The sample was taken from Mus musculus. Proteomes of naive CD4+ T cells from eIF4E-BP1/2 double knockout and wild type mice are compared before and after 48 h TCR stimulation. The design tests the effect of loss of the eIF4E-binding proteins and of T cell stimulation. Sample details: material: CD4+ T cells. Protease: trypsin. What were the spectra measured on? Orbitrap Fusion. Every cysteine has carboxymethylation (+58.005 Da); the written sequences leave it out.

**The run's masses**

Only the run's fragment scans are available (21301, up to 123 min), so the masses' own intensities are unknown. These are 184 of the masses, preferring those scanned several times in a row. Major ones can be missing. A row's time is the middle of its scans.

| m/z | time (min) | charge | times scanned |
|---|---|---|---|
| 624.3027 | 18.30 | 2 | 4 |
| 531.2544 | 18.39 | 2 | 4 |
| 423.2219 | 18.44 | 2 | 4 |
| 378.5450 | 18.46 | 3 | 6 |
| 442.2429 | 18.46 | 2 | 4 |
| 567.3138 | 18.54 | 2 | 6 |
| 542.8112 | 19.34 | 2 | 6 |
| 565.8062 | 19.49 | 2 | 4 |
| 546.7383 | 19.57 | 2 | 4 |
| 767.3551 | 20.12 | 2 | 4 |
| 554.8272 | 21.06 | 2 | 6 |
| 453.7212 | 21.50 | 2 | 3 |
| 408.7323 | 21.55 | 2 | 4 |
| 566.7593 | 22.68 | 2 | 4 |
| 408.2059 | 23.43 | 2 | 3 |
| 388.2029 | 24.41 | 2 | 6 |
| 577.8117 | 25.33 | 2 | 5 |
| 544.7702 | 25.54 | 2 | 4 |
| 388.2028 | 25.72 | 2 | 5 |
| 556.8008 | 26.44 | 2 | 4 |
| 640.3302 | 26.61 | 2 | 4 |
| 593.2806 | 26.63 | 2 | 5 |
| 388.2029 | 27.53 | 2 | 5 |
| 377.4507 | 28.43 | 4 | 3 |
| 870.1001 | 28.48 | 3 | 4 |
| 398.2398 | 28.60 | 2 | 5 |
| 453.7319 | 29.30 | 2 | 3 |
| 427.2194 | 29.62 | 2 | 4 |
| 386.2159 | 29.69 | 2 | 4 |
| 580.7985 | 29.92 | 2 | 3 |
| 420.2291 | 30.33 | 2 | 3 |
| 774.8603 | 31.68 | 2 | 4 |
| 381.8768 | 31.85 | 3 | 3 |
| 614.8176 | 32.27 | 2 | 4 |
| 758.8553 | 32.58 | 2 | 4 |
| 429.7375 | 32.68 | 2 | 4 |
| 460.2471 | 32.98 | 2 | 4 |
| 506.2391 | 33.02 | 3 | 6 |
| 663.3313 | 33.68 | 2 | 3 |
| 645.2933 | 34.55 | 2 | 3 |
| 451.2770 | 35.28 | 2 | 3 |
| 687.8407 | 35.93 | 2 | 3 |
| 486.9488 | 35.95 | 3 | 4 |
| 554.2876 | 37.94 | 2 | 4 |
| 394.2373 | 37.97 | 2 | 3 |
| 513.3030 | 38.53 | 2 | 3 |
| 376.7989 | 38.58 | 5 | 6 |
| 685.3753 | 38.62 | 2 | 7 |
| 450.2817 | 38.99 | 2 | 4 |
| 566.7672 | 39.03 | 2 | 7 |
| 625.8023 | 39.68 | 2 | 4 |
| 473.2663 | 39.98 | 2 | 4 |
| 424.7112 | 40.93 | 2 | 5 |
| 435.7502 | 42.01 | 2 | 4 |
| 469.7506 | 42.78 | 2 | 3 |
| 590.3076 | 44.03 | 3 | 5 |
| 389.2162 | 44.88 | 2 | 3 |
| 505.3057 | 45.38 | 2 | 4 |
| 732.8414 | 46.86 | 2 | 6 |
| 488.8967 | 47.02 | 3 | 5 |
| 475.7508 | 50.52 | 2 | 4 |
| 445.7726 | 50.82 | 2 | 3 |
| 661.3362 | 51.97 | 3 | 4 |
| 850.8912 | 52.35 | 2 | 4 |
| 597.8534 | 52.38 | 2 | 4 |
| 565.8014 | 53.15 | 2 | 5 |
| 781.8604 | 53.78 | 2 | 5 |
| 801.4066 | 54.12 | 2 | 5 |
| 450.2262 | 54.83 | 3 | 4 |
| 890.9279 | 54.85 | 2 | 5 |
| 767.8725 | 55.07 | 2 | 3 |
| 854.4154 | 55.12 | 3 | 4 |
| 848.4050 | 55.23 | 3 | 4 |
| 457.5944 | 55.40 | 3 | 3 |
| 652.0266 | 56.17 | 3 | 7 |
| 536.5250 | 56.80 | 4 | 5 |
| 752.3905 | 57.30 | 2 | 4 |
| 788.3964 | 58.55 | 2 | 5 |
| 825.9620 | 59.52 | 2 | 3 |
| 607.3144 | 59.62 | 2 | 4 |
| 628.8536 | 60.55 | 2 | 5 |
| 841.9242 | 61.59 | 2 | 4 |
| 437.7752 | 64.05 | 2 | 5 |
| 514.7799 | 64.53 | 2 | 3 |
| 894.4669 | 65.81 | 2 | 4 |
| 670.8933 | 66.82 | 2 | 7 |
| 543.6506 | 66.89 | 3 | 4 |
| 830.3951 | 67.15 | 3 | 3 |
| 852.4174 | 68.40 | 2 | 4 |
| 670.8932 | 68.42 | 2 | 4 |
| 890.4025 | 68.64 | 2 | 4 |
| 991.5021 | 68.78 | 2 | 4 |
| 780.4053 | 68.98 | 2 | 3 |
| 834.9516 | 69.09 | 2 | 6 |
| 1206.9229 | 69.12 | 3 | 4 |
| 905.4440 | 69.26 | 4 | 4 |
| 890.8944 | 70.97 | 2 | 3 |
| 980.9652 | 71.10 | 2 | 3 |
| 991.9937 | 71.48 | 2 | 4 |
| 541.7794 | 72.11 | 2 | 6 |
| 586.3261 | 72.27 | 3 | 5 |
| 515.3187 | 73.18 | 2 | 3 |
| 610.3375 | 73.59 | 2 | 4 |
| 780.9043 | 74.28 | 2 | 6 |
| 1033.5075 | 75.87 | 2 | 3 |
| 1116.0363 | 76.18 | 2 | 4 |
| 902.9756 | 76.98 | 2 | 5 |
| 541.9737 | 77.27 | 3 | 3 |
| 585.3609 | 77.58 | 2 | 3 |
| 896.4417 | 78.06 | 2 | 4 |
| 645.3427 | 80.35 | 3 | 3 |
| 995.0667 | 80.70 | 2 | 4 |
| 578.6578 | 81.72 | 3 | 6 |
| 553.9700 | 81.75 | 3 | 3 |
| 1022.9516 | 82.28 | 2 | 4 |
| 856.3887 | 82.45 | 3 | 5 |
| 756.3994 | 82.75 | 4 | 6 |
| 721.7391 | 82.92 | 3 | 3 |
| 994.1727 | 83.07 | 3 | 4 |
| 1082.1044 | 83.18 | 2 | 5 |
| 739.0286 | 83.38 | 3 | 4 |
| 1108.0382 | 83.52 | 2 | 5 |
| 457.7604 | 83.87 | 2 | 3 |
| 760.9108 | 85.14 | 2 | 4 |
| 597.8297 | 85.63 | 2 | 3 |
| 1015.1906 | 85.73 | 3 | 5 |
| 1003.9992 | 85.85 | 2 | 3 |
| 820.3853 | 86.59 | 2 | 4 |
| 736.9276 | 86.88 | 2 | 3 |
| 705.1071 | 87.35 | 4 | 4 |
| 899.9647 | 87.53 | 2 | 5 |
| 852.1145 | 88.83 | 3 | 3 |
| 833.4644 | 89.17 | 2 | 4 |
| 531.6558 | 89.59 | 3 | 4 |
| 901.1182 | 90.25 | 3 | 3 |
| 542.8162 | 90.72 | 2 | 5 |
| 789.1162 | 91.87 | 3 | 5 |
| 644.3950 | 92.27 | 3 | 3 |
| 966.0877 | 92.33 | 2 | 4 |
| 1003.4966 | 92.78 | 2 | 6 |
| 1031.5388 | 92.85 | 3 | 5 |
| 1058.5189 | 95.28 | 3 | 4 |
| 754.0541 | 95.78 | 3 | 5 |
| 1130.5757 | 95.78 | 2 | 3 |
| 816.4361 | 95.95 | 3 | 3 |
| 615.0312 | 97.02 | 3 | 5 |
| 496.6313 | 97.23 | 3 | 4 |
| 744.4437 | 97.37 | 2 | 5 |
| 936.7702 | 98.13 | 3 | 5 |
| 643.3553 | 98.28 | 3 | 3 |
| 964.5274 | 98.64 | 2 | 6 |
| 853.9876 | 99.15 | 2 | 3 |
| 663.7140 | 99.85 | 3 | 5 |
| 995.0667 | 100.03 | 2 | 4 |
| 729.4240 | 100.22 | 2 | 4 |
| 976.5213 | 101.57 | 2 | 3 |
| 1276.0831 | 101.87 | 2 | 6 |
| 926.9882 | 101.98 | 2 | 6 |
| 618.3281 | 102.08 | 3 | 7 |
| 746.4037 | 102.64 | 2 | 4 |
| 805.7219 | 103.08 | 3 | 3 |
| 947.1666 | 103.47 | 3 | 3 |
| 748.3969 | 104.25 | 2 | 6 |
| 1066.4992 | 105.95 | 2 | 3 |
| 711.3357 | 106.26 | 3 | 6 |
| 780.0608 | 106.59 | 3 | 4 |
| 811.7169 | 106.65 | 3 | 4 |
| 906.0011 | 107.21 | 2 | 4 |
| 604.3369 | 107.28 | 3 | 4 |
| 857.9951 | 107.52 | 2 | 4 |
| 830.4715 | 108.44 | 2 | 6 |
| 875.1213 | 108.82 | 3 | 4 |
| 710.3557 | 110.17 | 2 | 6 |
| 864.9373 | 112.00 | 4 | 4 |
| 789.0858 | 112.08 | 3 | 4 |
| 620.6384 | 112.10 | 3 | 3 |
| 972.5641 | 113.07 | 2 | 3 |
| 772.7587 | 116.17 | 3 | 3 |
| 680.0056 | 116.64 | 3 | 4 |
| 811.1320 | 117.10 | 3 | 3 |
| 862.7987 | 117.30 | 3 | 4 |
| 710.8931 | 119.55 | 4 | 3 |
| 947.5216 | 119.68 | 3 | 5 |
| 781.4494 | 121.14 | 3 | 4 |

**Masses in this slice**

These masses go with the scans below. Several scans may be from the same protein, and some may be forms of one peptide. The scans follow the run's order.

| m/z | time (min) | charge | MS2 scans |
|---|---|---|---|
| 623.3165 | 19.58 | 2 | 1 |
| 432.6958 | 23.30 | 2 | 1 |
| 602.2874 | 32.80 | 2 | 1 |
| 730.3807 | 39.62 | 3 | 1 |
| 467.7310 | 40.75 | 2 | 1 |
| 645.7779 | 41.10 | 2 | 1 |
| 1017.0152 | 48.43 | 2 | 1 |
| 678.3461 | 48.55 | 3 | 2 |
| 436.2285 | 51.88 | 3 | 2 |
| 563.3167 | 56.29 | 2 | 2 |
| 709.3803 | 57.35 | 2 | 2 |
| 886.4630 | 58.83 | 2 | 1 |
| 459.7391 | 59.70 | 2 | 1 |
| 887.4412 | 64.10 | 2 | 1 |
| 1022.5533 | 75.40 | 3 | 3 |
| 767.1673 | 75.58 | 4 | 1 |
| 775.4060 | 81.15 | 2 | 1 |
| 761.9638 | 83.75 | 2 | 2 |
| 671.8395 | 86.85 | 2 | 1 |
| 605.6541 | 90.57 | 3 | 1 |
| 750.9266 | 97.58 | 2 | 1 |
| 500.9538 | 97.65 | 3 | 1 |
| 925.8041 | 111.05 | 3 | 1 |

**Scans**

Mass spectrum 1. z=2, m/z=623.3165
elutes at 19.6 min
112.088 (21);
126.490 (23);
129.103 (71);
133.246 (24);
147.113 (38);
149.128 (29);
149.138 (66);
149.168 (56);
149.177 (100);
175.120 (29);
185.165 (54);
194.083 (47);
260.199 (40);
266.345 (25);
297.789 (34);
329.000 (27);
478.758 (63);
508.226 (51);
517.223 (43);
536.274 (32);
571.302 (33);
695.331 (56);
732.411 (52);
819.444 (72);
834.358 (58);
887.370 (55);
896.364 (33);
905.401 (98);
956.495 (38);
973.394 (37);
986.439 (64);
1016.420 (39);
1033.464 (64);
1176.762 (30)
Assigned peaks: 147.113 y1, 260.199 y2, 732.411 y6, 819.444 y7, 956.495 y8, 478.758 y8++, 887.370 b8, 986.439 b9, 129.103 y1-H2O
Best hit: STTHSNMQVIK, 0.99

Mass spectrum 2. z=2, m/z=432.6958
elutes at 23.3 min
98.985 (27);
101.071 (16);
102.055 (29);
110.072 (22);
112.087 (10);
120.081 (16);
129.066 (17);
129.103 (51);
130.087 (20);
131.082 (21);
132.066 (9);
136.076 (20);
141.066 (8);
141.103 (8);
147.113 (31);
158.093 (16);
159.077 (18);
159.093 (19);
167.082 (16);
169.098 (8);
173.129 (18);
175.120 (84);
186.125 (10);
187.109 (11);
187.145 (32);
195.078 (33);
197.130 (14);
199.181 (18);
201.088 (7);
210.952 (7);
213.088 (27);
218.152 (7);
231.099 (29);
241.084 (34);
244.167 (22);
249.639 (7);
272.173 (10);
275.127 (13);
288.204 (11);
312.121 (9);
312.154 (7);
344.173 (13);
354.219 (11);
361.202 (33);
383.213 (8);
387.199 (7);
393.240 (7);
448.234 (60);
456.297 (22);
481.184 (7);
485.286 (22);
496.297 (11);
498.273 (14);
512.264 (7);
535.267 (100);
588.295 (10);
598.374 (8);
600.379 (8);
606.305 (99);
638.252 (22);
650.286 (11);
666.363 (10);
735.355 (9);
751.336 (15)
Assigned peaks: 175.120 y1, 361.202 y2, 448.234 y3, 535.267 y4, 606.305 y5, 735.355 y6, 158.093 y1-NH3, 344.173 y2-NH3, 588.295 y5-H2O, 241.084 b2-H2O, 312.121 b3-H2O, 102.055 a1, 231.099 a2, 131.082 int AS-CO, 141.066 int AS-H2O, 159.077 int AS, 201.088 int EA, 112.087 Imm-R-NH3, 159.093 Imm-W
Best hit: EEASSWR, 0.99

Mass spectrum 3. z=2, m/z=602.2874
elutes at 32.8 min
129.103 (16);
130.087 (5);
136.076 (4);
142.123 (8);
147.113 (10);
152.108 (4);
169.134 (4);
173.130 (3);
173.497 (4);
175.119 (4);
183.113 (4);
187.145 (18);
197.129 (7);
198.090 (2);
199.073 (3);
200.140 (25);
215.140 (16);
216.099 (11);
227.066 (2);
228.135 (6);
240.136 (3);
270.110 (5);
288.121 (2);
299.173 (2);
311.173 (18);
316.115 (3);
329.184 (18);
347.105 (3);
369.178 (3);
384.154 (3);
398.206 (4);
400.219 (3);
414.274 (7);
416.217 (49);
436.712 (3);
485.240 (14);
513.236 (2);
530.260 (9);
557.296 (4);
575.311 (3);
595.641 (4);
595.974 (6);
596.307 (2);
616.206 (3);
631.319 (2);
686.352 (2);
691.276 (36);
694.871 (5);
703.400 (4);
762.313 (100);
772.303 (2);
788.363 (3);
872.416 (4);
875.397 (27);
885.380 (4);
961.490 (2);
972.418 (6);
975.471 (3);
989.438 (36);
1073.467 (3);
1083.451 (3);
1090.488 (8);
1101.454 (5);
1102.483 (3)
Assigned peaks: 147.113 y1, 416.217 y4, 530.260 y5, 691.276 y6, 762.313 y7, 875.397 y8, 989.438 y9, 1090.488 y10, 215.140 b2, 329.184 b3, 788.363 b7, 129.103 y1-H2O, 130.087 y1-NH3, 398.206 y4-H2O, 513.236 y5-NH3, 972.418 y9-NH3, 1073.467 y10-NH3, 197.129 b2-H2O, 311.173 b3-H2O, 187.145 a2, 198.090 int TN-H2O, 200.140 int NI-CO, 216.099 int TN, 228.135 int NI, 270.110 int PGD, 299.173 int NIA, 347.105 int ACN, 384.154 int NPGD, 400.219 int TNIA
Best hit: LTNIACNPGDK, 0.99

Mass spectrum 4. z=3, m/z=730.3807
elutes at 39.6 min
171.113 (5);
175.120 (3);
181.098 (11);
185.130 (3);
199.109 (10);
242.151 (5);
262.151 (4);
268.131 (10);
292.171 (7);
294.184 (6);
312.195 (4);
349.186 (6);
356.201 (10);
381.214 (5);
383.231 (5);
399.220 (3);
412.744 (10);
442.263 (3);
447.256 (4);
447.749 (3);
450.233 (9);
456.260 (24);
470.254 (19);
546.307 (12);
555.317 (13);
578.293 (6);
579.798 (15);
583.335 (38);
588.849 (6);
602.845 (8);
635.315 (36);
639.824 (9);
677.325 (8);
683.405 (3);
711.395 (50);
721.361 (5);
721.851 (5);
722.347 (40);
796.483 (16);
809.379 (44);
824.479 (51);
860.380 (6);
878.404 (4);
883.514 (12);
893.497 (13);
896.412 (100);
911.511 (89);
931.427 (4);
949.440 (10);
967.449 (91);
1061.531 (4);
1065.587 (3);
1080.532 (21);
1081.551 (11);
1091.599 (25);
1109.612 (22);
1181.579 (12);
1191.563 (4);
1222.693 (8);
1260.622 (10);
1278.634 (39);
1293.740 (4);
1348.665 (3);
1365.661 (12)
Assigned peaks: 175.120 y1, 262.151 y2, 349.186 y3, 450.233 y4, 578.293 y5, 635.315 y6, 722.347 y7, 809.379 y8, 896.412 y9, 967.449 y10, 1080.532 y11, 1181.579 y12, 1278.634 y13, 639.824 y13++, 1365.661 y14, 470.254 b4, 583.335 b5, 292.171 b5++, 711.395 b6, 356.201 b6++, 824.479 b7, 412.744 b7++, 911.511 b8, 456.260 b8++, 1109.612 b10, 1222.693 b11, 1293.740 b12, 878.404 y9-H2O, 949.440 y10-H2O, 1260.622 y13-H2O, 893.497 b8-H2O, 447.256 b8-H2O++, 447.749 b8-NH3++, 1091.599 b10-H2O, 546.307 b10-H2O++, 602.845 b11-H2O++, 796.483 a7, 883.514 a8, 171.113 int PT-CO, 181.098 int PT-H2O, 185.130 int AI, 199.109 int PT, 242.151 int IQ, 294.184 int PTI-H2O, 312.195 int PTI, 383.231 int PTIA
Best hit: RNQAIQISPTIASSSGQTSSR, 0.99

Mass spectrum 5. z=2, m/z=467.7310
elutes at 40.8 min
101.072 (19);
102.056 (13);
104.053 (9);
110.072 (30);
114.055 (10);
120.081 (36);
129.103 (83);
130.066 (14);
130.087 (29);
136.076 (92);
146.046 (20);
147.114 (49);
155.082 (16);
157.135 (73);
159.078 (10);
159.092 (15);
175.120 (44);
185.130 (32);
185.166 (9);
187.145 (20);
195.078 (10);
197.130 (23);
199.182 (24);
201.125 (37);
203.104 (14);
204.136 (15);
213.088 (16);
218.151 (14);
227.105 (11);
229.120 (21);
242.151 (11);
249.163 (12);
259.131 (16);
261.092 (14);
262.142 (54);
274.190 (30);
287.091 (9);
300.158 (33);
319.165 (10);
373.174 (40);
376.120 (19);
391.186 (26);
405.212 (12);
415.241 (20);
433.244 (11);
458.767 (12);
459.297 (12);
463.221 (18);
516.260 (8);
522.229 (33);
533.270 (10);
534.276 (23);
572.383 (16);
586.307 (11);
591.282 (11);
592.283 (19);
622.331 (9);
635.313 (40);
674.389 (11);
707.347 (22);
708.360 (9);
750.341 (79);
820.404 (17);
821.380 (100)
Assigned peaks: 147.114 y1, 262.142 y2, 391.186 y3, 522.229 y4, 635.313 y5, 750.341 y6, 821.380 y7, 185.130 b2, 300.158 b3, 129.103 y1-H2O, 130.087 y1-NH3, 373.174 y3-H2O, 157.135 a2, 376.120 int MED, 102.056 Imm-E, 104.053 Imm-M
Best hit: IADLMEDK, 0.99

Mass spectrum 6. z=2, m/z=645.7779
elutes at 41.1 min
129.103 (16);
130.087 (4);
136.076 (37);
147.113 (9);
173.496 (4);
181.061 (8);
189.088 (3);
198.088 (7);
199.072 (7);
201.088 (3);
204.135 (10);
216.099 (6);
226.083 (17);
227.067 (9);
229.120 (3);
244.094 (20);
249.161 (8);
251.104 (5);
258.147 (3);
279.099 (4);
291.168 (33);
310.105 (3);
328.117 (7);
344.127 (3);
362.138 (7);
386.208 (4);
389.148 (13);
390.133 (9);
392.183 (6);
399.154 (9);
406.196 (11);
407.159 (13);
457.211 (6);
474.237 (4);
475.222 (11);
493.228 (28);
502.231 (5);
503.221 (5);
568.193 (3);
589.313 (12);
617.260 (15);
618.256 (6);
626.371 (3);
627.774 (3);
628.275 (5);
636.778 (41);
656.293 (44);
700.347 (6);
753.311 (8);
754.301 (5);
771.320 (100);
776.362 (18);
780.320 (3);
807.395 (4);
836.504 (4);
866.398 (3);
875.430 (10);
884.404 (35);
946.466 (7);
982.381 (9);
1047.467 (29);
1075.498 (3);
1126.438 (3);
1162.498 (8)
Assigned peaks: 147.113 y1, 204.135 y2, 291.168 y3, 406.196 y4, 493.228 y5, 656.293 y6, 771.320 y7, 884.404 y8, 1047.467 y9, 1162.498 y10, 244.094 b2, 407.159 b3, 129.103 y1-H2O, 130.087 y1-NH3, 475.222 y5-H2O, 753.311 y7-H2O, 866.398 y8-H2O, 226.083 b2-H2O, 227.067 b2-NH3, 389.148 b3-H2O, 390.133 b3-NH3, 502.231 b4-H2O, 503.221 b4-NH3, 617.260 b5-H2O, 780.320 b6-H2O, 982.381 b8-H2O, 1126.438 b10-H2O, 216.099 a2, 636.778 p-H2O++, 229.120 int ID, 251.104 int YS, 279.099 int DY, 392.183 int DYI, 136.076 Imm-Y
Best hit: QDYIDYSDSGK, 0.99

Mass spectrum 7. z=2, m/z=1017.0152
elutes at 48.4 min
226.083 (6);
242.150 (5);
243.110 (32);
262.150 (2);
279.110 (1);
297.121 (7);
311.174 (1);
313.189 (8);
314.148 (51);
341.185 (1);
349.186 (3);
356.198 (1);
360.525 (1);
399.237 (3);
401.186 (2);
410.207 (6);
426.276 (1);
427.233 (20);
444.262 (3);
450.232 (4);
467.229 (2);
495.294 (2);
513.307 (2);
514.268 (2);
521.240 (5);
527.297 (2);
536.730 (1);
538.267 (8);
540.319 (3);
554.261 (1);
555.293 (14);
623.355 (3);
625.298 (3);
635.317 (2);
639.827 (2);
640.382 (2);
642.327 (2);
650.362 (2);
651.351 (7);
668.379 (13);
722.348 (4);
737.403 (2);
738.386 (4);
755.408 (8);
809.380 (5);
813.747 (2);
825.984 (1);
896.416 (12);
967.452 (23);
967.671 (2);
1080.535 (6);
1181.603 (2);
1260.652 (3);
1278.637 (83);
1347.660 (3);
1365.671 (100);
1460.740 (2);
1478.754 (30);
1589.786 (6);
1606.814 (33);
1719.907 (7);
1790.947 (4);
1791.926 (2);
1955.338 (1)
Relative to scan 4, the neutral mass is about 156.10 Da lighter. Recurring here: that scan's y7, y8, y9, y10, y11, y13, y13++ and y14. Moved by the same mass: that scan's b4 to 314.148 (b3 here), b5 to 427.233 (b4 here), b6 to 555.293 (b5 here), b7 to 668.379 (b6 here), b8 to 755.408 (b7 here).
Assigned peaks: 262.150 y2, 349.186 y3, 450.232 y4, 635.317 y6, 722.348 y7, 809.380 y8, 896.416 y9, 967.452 y10, 1080.535 y11, 1278.637 y13, 639.827 y13++, 1365.671 y14, 1478.754 y15, 1606.814 y16, 1719.907 y17, 1790.947 y18, 243.110 b2, 314.148 b3, 427.233 b4, 555.293 b5, 668.379 b6, 755.408 b7, 1347.660 y14-H2O, 1460.740 y15-H2O, 1589.786 y16-NH3, 226.083 b2-NH3, 297.121 b3-NH3, 410.207 b4-NH3, 538.267 b5-NH3, 650.362 b6-H2O, 651.351 b6-NH3, 737.403 b7-H2O, 738.386 b7-NH3, 399.237 a4, 527.297 a5, 640.382 a6, 242.150 int IQ, 313.189 int QAI, 426.276 int AIQI
Best hit: NQAIQISPTIASSSGQTSSR, 0.99

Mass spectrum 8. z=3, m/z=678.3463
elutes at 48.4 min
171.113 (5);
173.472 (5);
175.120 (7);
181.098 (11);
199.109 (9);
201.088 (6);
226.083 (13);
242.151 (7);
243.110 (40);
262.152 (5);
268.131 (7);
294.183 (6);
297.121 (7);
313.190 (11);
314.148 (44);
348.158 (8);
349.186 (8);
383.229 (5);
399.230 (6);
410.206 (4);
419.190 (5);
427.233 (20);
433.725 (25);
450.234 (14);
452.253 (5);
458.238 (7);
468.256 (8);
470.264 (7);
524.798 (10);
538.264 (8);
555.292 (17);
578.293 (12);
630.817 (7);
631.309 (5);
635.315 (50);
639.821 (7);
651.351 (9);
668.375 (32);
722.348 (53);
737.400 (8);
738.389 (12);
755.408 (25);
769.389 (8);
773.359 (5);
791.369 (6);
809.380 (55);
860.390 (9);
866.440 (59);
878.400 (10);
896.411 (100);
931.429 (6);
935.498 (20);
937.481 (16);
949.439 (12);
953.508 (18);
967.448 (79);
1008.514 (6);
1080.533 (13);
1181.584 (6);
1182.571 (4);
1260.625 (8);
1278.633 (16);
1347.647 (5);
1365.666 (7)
The same neutral mass as scan 7, at another charge and at about the same time. Recurring here: scan 7's y7, y8, y9, y10, y11, y13, y13++ and y14.
Assigned peaks: 175.120 y1, 262.152 y2, 349.186 y3, 450.234 y4, 578.293 y5, 635.315 y6, 722.348 y7, 809.380 y8, 896.411 y9, 967.448 y10, 1080.533 y11, 1181.584 y12, 1278.633 y13, 639.821 y13++, 1365.666 y14, 243.110 b2, 314.148 b3, 427.233 b4, 555.292 b5, 668.375 b6, 755.408 b7, 953.508 b9, 791.369 y8-H2O, 878.400 y9-H2O, 949.439 y10-H2O, 1260.625 y13-H2O, 630.817 y13-H2O++, 631.309 y13-NH3++, 1347.647 y14-H2O, 226.083 b2-NH3, 297.121 b3-NH3, 410.206 b4-NH3, 538.264 b5-NH3, 651.351 b6-NH3, 737.400 b7-H2O, 738.389 b7-NH3, 935.498 b9-H2O, 171.113 int PT-CO, 181.098 int PT-H2O, 199.109 int PT, 242.151 int IQ, 313.190 int QAI, 383.229 int PTIA, 470.264 int PTIAS
Best hit: NQAIQISPTIASSSGQTSSR, 0.99

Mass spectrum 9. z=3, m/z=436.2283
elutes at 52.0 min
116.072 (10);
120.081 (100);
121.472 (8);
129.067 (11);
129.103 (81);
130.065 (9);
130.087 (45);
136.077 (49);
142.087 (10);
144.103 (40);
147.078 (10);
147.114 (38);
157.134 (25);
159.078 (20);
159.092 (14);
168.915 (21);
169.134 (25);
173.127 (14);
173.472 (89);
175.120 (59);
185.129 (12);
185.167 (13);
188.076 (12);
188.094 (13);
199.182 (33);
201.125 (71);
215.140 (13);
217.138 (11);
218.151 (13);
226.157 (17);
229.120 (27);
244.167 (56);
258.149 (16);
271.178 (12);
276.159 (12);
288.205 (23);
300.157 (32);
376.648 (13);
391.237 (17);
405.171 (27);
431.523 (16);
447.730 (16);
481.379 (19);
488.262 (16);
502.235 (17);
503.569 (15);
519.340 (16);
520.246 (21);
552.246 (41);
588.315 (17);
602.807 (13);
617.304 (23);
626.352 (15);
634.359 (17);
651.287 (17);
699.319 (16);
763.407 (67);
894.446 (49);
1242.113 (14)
Against scan 5, this peptide measures about 372.22 Da heavier. The peaks in common include that scan's b2, b3 and y1. Moved by the same mass: that scan's y2 to 634.359 (y5 here), y3 to 763.407 (y6 here), y4 to 894.446 (y7 here).
Assigned peaks: 147.114 y1, 244.167 y2, 391.237 y3, 634.359 y5, 763.407 y6, 894.446 y7, 447.730 y7++, 185.129 b2, 300.157 b3, 129.103 y1-H2O, 130.087 y1-NH3, 226.157 y2-H2O, 157.134 a2, 520.246 int EDKF, 120.081 Imm-F
Best hit: IADLMEDKFPK, 0.99

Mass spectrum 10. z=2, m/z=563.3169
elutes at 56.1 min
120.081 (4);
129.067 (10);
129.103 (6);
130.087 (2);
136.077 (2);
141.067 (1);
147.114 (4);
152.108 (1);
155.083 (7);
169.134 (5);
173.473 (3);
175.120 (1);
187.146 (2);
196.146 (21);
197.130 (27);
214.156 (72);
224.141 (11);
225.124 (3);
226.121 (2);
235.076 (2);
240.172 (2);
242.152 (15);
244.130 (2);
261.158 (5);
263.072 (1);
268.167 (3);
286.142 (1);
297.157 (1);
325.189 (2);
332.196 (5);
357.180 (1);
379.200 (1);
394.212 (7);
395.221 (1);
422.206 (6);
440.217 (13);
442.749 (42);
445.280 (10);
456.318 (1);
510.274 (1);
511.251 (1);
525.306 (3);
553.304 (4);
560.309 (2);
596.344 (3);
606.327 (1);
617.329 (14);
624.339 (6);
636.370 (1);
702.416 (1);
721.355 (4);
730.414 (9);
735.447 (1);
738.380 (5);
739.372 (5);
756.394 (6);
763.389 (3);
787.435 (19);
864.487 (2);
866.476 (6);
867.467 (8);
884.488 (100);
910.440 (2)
Assigned peaks: 147.114 y1, 261.158 y2, 332.196 y3, 445.280 y4, 560.309 y5, 617.329 y6, 730.414 y7, 787.435 y8, 884.488 y9, 442.749 y9++, 242.152 b2, 129.103 y1-H2O, 130.087 y1-NH3, 244.130 y2-NH3, 866.476 y9-H2O, 867.467 y9-NH3, 224.141 b2-H2O, 225.124 b2-NH3, 379.200 b4-NH3, 214.156 a2, 155.083 int PG, 268.167 int IPG, 286.142 int LGD, 325.189 int PGLG, 357.180 int GDIA, 440.217 int PGLGD, 553.304 int PGLGDI
Best hit: QIPGLGDIANK, 0.99

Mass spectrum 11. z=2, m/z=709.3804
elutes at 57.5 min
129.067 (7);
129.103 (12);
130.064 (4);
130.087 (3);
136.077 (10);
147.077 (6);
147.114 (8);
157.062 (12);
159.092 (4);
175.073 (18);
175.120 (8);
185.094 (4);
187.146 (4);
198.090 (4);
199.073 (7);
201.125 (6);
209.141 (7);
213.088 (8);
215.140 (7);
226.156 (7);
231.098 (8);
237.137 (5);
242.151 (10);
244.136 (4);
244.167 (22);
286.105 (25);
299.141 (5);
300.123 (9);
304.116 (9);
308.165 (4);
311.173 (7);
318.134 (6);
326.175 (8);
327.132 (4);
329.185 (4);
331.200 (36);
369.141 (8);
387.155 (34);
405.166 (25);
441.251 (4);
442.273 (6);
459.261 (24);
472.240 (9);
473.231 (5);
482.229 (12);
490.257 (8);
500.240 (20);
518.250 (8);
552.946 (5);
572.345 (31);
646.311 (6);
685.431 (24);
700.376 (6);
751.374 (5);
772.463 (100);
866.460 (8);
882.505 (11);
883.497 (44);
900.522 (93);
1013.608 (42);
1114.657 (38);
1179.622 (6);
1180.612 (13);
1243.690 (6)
Assigned peaks: 147.114 y1, 244.167 y2, 331.200 y3, 459.261 y4, 572.345 y5, 685.431 y6, 772.463 y7, 900.522 y8, 1013.608 y9, 1114.657 y10, 1243.690 y11, 175.073 b2, 304.116 b3, 405.166 b4, 518.250 b5, 646.311 b6, 129.103 y1-H2O, 130.087 y1-NH3, 226.156 y2-H2O, 441.251 y4-H2O, 882.505 y8-H2O, 883.497 y8-NH3, 157.062 b2-H2O, 286.105 b3-H2O, 387.155 b4-H2O, 500.240 b5-H2O, 147.077 a2, 490.257 a5, 700.376 p-H2O++, 185.094 int SP, 187.146 int TL-CO, 201.125 int SI, 213.088 int ET-H2O, 215.140 int TL, 231.098 int ET, 242.151 int LQ, 300.123 int SET-H2O, 311.173 int LQS-H2O, 318.134 int SET, 329.185 int LQS, 442.273 int LQSI
Best hit: SSETLQSIIQSPK, 0.99

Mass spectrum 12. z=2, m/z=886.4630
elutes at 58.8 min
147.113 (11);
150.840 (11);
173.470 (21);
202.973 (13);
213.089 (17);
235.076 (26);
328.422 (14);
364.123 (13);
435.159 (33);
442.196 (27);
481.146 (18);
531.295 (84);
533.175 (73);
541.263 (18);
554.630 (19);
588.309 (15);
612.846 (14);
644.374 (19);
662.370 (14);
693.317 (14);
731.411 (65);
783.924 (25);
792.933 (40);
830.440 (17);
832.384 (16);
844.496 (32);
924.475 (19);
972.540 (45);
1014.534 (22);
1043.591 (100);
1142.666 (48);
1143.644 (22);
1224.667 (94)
Assigned peaks: 531.295 y5, 644.374 y6, 731.411 y7, 844.496 y8, 972.540 y9, 1043.591 y10, 1142.666 y11, 783.924 y15-NH3++, 213.089 int PD, 442.196 int PDTQ, 541.263 int PDTQV
Best hit: STPDTQVAQLSLPTASR, 0.90

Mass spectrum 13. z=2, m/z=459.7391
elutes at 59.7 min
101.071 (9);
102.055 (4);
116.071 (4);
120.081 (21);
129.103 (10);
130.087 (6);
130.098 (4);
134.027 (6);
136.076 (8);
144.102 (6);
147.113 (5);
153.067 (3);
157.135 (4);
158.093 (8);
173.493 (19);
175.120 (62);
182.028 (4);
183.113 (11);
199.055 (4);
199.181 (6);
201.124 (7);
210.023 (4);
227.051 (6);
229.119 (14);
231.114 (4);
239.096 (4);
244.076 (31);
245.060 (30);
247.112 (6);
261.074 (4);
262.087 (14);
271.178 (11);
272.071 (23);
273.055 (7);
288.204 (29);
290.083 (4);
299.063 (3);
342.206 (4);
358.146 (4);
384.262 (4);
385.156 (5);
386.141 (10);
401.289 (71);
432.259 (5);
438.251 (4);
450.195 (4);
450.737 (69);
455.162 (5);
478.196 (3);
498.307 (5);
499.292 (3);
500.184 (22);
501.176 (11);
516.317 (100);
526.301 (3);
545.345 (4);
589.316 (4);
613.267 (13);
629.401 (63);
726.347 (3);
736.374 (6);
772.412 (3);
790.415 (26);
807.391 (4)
Assigned peaks: 175.120 y1, 288.204 y2, 401.289 y3, 516.317 y4, 629.401 y5, 790.415 y6, 290.083 b2, 158.093 y1-NH3, 271.178 y2-NH3, 384.262 y3-NH3, 498.307 y4-H2O, 499.292 y4-NH3, 772.412 y6-H2O, 272.071 b2-H2O, 273.055 b2-NH3, 385.156 b3-H2O, 386.141 b3-NH3, 500.184 b4-H2O, 613.267 b5-H2O, 726.347 b6-H2O, 101.071 a1, 262.087 a2, 450.737 p-H2O++, 201.124 int LD-CO, 229.119 int LD, 342.206 int LDL
Best hit: QCLDLLR, 0.99

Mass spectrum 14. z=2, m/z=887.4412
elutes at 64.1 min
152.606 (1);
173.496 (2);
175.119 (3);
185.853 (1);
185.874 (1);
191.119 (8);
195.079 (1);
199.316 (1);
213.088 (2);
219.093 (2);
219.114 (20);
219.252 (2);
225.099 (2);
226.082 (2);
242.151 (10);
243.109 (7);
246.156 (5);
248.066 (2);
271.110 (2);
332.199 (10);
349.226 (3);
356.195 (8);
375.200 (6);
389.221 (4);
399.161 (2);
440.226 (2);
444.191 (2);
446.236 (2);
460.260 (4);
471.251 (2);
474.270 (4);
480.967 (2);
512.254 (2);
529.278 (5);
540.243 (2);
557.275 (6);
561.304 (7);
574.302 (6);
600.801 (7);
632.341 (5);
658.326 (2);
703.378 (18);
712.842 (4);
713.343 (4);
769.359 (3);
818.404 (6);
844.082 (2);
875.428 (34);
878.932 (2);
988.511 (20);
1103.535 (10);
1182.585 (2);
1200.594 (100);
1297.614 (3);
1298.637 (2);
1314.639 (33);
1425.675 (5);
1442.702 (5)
Assigned peaks: 175.119 y1, 246.156 y2, 375.200 y3, 474.270 y4, 561.304 y5, 632.341 y6, 703.378 y7, 818.404 y8, 875.428 y9, 988.511 y10, 1103.535 y11, 1200.594 y12, 600.801 y12++, 1314.639 y13, 1442.702 y14, 219.114 b2, 332.199 b3, 460.260 b4, 574.302 b5, 1182.585 y12-H2O, 1297.614 y13-NH3, 1425.675 y14-NH3, 712.842 y14-H2O++, 713.343 y14-NH3++, 557.275 b5-NH3, 769.359 b7-NH3, 191.119 a2, 878.932 p-NH3++, 213.088 int PD, 242.151 int LQ, 243.109 int QN, 356.195 int LQN, 389.221 int FLQ
Best hit: AFLQNPDLGDAASVEAR, 0.99

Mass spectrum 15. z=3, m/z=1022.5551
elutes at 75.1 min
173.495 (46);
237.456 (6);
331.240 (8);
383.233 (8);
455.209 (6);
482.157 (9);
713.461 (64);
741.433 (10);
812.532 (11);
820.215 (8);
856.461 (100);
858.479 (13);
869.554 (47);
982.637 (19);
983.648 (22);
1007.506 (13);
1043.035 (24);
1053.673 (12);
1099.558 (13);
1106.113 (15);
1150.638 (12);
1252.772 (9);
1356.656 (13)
Assigned peaks: 331.240 y3, 713.461 y7, 812.532 y8, 869.554 y9, 982.637 y10, 1053.673 y11, 1252.772 y13, 741.433 b7, 856.461 b8, 383.233 int PLAT, 983.648 y10 13C
Best hit: RPSSSILDPPVSSGTASSSAQALGVPLATIAK, 0.90

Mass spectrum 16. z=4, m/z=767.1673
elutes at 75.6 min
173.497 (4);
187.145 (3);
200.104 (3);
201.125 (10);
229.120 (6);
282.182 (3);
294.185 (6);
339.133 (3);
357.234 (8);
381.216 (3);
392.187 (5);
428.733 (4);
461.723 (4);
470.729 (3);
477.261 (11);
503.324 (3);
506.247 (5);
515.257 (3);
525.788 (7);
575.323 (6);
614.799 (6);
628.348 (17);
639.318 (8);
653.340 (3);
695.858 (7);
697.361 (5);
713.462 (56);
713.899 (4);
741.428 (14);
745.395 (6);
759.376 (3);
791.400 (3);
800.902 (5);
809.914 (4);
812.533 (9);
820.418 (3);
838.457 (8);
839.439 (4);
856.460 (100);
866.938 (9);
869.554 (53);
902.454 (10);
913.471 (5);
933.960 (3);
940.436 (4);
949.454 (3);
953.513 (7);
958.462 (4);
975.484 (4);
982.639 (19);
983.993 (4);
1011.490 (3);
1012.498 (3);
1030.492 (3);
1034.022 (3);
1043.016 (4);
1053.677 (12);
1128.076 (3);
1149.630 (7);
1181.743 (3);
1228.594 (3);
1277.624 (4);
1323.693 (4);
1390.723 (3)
The same neutral mass as scan 15, at another charge and at about the same time. Recurring here: that scan's b7, b8, y7, y8, y9, y10 and y11.
Assigned peaks: 503.324 y5, 713.462 y7, 357.234 y7++, 812.533 y8, 869.554 y9, 982.639 y10, 1053.677 y11, 1181.743 y12, 515.257 b5, 628.348 b6, 741.428 b7, 856.460 b8, 428.733 b8++, 953.513 b9, 477.261 b9++, 525.788 b10++, 1149.630 b11, 575.323 b11++, 1323.693 b13, 820.418 b17++, 201.125 y2-NH3, 838.457 b8-H2O, 839.439 b8-NH3, 1034.022 b22-NH3++, 200.104 int AQ, 229.120 int LD, 282.182 int PLA, 294.185 int PPV, 381.216 int PPVS
Best hit: RPSSSILDPPVSSGTASSSAQALGVPLATIAK, 0.99

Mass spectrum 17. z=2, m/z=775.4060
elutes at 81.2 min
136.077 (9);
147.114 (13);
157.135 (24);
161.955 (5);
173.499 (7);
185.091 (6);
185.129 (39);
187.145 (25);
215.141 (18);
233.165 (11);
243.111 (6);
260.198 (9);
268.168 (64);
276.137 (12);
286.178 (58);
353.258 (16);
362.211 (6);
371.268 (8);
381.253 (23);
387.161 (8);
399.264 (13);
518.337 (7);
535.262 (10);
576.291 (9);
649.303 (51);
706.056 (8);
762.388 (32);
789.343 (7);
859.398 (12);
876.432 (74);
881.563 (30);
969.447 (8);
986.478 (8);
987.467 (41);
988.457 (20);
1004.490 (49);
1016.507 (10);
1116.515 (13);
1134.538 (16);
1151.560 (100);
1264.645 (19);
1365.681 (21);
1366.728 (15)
Assigned peaks: 147.114 y1, 260.198 y2, 535.262 y4, 649.303 y5, 762.388 y6, 876.432 y7, 1004.490 y8, 1151.560 y9, 1264.645 y10, 1365.681 y11, 185.129 b2, 286.178 b3, 399.264 b4, 859.398 y7-NH3, 987.467 y8-NH3, 1134.538 y9-NH3, 268.168 b3-H2O, 381.253 b4-H2O, 157.135 a2, 371.268 a4, 187.145 int LT-CO, 215.141 int LT, 243.111 int QN, 276.137 int FQ, 362.211 int TLF
Best hit: ALTLFQNINNCLK, 0.99

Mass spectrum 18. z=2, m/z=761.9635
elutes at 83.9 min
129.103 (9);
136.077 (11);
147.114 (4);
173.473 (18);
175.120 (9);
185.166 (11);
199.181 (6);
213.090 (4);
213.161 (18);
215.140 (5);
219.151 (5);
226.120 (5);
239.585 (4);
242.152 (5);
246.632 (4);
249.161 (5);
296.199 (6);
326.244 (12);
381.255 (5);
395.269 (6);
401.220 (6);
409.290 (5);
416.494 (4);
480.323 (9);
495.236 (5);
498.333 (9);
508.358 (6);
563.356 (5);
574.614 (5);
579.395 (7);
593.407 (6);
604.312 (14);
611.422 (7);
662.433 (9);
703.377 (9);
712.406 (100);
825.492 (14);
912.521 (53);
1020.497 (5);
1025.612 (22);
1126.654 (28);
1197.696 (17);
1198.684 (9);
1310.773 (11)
Assigned peaks: 175.120 y1, 401.220 y3, 712.406 y6, 825.492 y7, 912.521 y8, 1025.612 y9, 1126.654 y10, 1197.696 y11, 1310.773 y12, 213.161 b2, 326.244 b3, 498.333 b5, 611.422 b6, 480.323 b5-H2O, 593.407 b6-H2O, 185.166 a2, 215.140 int TL
Best hit: VLLATLSIPITPER, 0.99

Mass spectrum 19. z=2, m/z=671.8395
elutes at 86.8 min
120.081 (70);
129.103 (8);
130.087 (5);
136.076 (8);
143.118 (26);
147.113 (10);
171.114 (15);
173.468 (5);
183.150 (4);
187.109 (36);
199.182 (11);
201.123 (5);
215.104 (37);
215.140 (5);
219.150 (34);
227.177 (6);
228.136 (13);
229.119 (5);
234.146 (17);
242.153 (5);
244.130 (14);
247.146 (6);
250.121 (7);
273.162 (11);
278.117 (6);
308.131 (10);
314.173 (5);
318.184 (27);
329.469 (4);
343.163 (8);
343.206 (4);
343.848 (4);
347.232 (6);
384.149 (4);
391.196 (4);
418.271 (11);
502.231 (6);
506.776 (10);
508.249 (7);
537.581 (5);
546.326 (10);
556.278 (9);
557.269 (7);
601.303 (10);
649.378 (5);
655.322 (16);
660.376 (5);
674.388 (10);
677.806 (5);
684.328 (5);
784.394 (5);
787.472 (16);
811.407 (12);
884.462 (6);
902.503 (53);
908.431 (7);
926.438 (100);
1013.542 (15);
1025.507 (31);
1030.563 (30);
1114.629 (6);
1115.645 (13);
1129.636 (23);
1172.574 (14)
Assigned peaks: 147.113 y1, 308.131 y2, 508.249 y4, 655.322 y5, 811.407 y7, 926.438 y8, 1025.507 y9, 1172.574 y10, 171.114 b2, 318.184 b3, 129.103 y1-H2O, 130.087 y1-NH3, 908.431 y8-H2O, 143.118 a2, 120.081 Imm-F
Best hit: GIFVN(deam)GVFTVCK, 0.99

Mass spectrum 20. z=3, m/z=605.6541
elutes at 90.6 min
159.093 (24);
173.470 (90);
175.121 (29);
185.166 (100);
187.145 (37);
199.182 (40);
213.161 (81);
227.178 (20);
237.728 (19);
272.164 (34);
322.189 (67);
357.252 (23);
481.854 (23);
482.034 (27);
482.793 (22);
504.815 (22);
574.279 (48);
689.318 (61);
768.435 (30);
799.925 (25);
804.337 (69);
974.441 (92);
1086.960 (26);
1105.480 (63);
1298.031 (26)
Assigned peaks: 175.121 y1, 322.189 y2, 574.279 y4, 804.337 y6, 974.441 y8, 1105.480 y9, 213.161 b2, 185.166 a2, 199.182 int LL-CO, 227.178 int LL, 272.164 int LTG
Best hit: IVLLTGLMGIN(deam)DHDFR, 0.90

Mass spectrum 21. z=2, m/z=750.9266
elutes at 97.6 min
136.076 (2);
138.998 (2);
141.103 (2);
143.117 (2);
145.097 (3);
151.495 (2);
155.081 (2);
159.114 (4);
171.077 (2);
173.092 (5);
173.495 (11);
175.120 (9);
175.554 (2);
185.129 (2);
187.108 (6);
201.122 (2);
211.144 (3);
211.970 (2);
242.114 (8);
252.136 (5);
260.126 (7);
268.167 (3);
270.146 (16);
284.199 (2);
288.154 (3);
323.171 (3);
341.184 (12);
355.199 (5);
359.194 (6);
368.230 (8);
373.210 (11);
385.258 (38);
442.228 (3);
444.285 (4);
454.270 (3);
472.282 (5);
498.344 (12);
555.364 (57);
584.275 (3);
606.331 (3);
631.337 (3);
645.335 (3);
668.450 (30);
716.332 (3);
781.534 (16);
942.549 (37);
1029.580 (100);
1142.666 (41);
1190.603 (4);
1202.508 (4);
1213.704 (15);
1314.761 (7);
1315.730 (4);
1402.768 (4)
Assigned peaks: 175.120 y1, 385.258 y3, 498.344 y4, 555.364 y5, 668.450 y6, 781.534 y7, 942.549 y8, 1029.580 y9, 1142.666 y10, 1213.704 y11, 1314.761 y12, 187.108 b2, 288.154 b3, 359.194 b4, 472.282 b5, 368.230 y3-NH3, 270.146 b3-H2O, 341.184 b4-H2O, 454.270 b5-H2O, 159.114 a2, 444.285 a5, 145.097 int TA-CO, 155.081 int TA-H2O, 173.092 int TA, 185.129 int AL, 211.144 int LP, 242.114 int STA-H2O, 260.126 int STA, 268.167 int GLP, 284.199 int LLG, 373.210 int STAL
Best hit: VSTALSCLLGLPLR, 0.99

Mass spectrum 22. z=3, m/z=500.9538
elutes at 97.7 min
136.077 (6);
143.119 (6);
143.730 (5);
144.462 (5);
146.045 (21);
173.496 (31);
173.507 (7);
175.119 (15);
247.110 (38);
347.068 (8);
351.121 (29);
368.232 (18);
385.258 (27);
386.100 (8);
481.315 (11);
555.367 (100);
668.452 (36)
The same neutral mass as scan 21, in a different charge state and at about the same time. The peaks in common include scan 21's y1, y3, y5 and y6.
Assigned peaks: 175.119 y1, 385.258 y3, 555.367 y5, 668.452 y6, 368.232 y3-NH3, 481.315 y4-NH3
Best hit: VSTALSCLLGLPLR, 0.90

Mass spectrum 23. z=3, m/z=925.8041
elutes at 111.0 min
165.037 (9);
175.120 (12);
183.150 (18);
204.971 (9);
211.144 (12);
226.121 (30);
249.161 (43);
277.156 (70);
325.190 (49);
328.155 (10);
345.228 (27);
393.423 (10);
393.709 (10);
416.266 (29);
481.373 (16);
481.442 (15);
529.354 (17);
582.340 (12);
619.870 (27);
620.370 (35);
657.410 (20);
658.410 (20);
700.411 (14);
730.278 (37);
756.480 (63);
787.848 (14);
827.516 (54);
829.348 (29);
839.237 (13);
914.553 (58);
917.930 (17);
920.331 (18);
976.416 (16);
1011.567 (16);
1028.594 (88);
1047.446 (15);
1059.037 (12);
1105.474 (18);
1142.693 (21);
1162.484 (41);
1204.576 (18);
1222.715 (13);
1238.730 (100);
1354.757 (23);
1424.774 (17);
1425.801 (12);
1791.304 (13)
Assigned peaks: 175.120 y1, 345.228 y3, 416.266 y4, 529.354 y5, 657.410 y6, 756.480 y7, 827.516 y8, 914.553 y9, 1028.594 y10, 1238.730 y12, 619.870 y12++, 277.156 b2, 700.411 b6, 1204.576 b10, 1011.567 y10-NH3, 249.161 a2, 183.150 int PL-CO, 211.144 int PL, 226.121 int PQ, 325.190 int VPQ, 730.278 int PQVCED, 620.370 y12++ 13C
Best hit: IYVPQVCEDVFADPLNSAVQLAGLR, 0.99

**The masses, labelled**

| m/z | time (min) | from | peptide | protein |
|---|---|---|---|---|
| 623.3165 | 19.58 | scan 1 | STTHSNMQVIK | Pyhin1 |
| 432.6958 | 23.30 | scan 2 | EEASSWR | Eif3a |
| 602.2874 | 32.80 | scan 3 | LTNIACNPGDK | Pyhin1 (or a close relative) |
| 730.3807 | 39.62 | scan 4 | RNQAIQISPTIASSSGQTSSR | Pyhin1 (or a close relative) |
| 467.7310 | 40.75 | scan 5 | IADLMEDK | Pyhin1 (or a close relative) |
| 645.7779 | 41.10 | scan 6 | QDYIDYSDSGK | Dkc1 |
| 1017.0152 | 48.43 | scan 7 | NQAIQISPTIASSSGQTSSR | Pyhin1 (or a close relative) |
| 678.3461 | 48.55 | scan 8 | NQAIQISPTIASSSGQTSSR | Pyhin1 (or a close relative) |
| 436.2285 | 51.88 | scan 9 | IADLMEDKFPK | Pyhin1 (or a close relative) |
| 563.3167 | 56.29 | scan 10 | QIPGLGDIANK | Pyhin1 (or a close relative) |
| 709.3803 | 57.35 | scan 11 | SSETLQSIIQSPK | Pyhin1 |
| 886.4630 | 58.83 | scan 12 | STPDTQVAQLSLPTASR | Pyhin1 (or a close relative) |
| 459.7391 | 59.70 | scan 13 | QCLDLLR | Eif3a |
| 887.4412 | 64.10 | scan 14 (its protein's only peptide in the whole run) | AFLQNPDLGDAASVEAR | Ikzf3 (rests on one peptide) |
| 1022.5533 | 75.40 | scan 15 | RPSSSILDPPVSSGTASSSAQALGVPLATIAK | Pyhin1 |
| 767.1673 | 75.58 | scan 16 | RPSSSILDPPVSSGTASSSAQALGVPLATIAK | Pyhin1 |
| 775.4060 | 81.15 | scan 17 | ALTLFQNINNCLK | Armc10 |
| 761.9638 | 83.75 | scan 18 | VLLATLSIPITPER | Eif3a |
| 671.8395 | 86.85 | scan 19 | GIFVN(deam)GVFTVCK | Pyhin1 (or a close relative) |
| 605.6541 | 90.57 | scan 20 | IVLLTGLMGIN(deam)DHDFR | Pyhin1 (or a close relative) |
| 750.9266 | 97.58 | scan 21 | VSTALSCLLGLPLR | RtcA |
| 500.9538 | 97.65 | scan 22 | VSTALSCLLGLPLR | RtcA |
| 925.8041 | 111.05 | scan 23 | IYVPQVCEDVFADPLNSAVQLAGLR | Armc10 |

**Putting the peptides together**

- Scans 1, 3, 4, 5, 7, 8, 9, 10, 11, 12, 15, 16, 19 and 20: 12 peptides of Pyrin and HIN domain-containing protein 1 (Pyhin1, Q8BV49). These scans cover residues 8-23, 47-57, 70-80, 128-178, 182-213, 340-351, 378-388 and 407-417 of its 420 residues. 9 of the peptides could also come from a close relative.
- Scans 2, 13 and 18: 3 peptides of Eukaryotic translation initiation factor 3 subunit A (Eif3a, P23116). These scans cover residues 159-165, 322-335 and 1269-1275 of its 1344 residues.
- Scans 17 and 23: 2 peptides of Armadillo repeat-containing protein 10 (Armc10, Q9D0L7). These scans cover residues 140-164 and 243-255 of its 306 residues.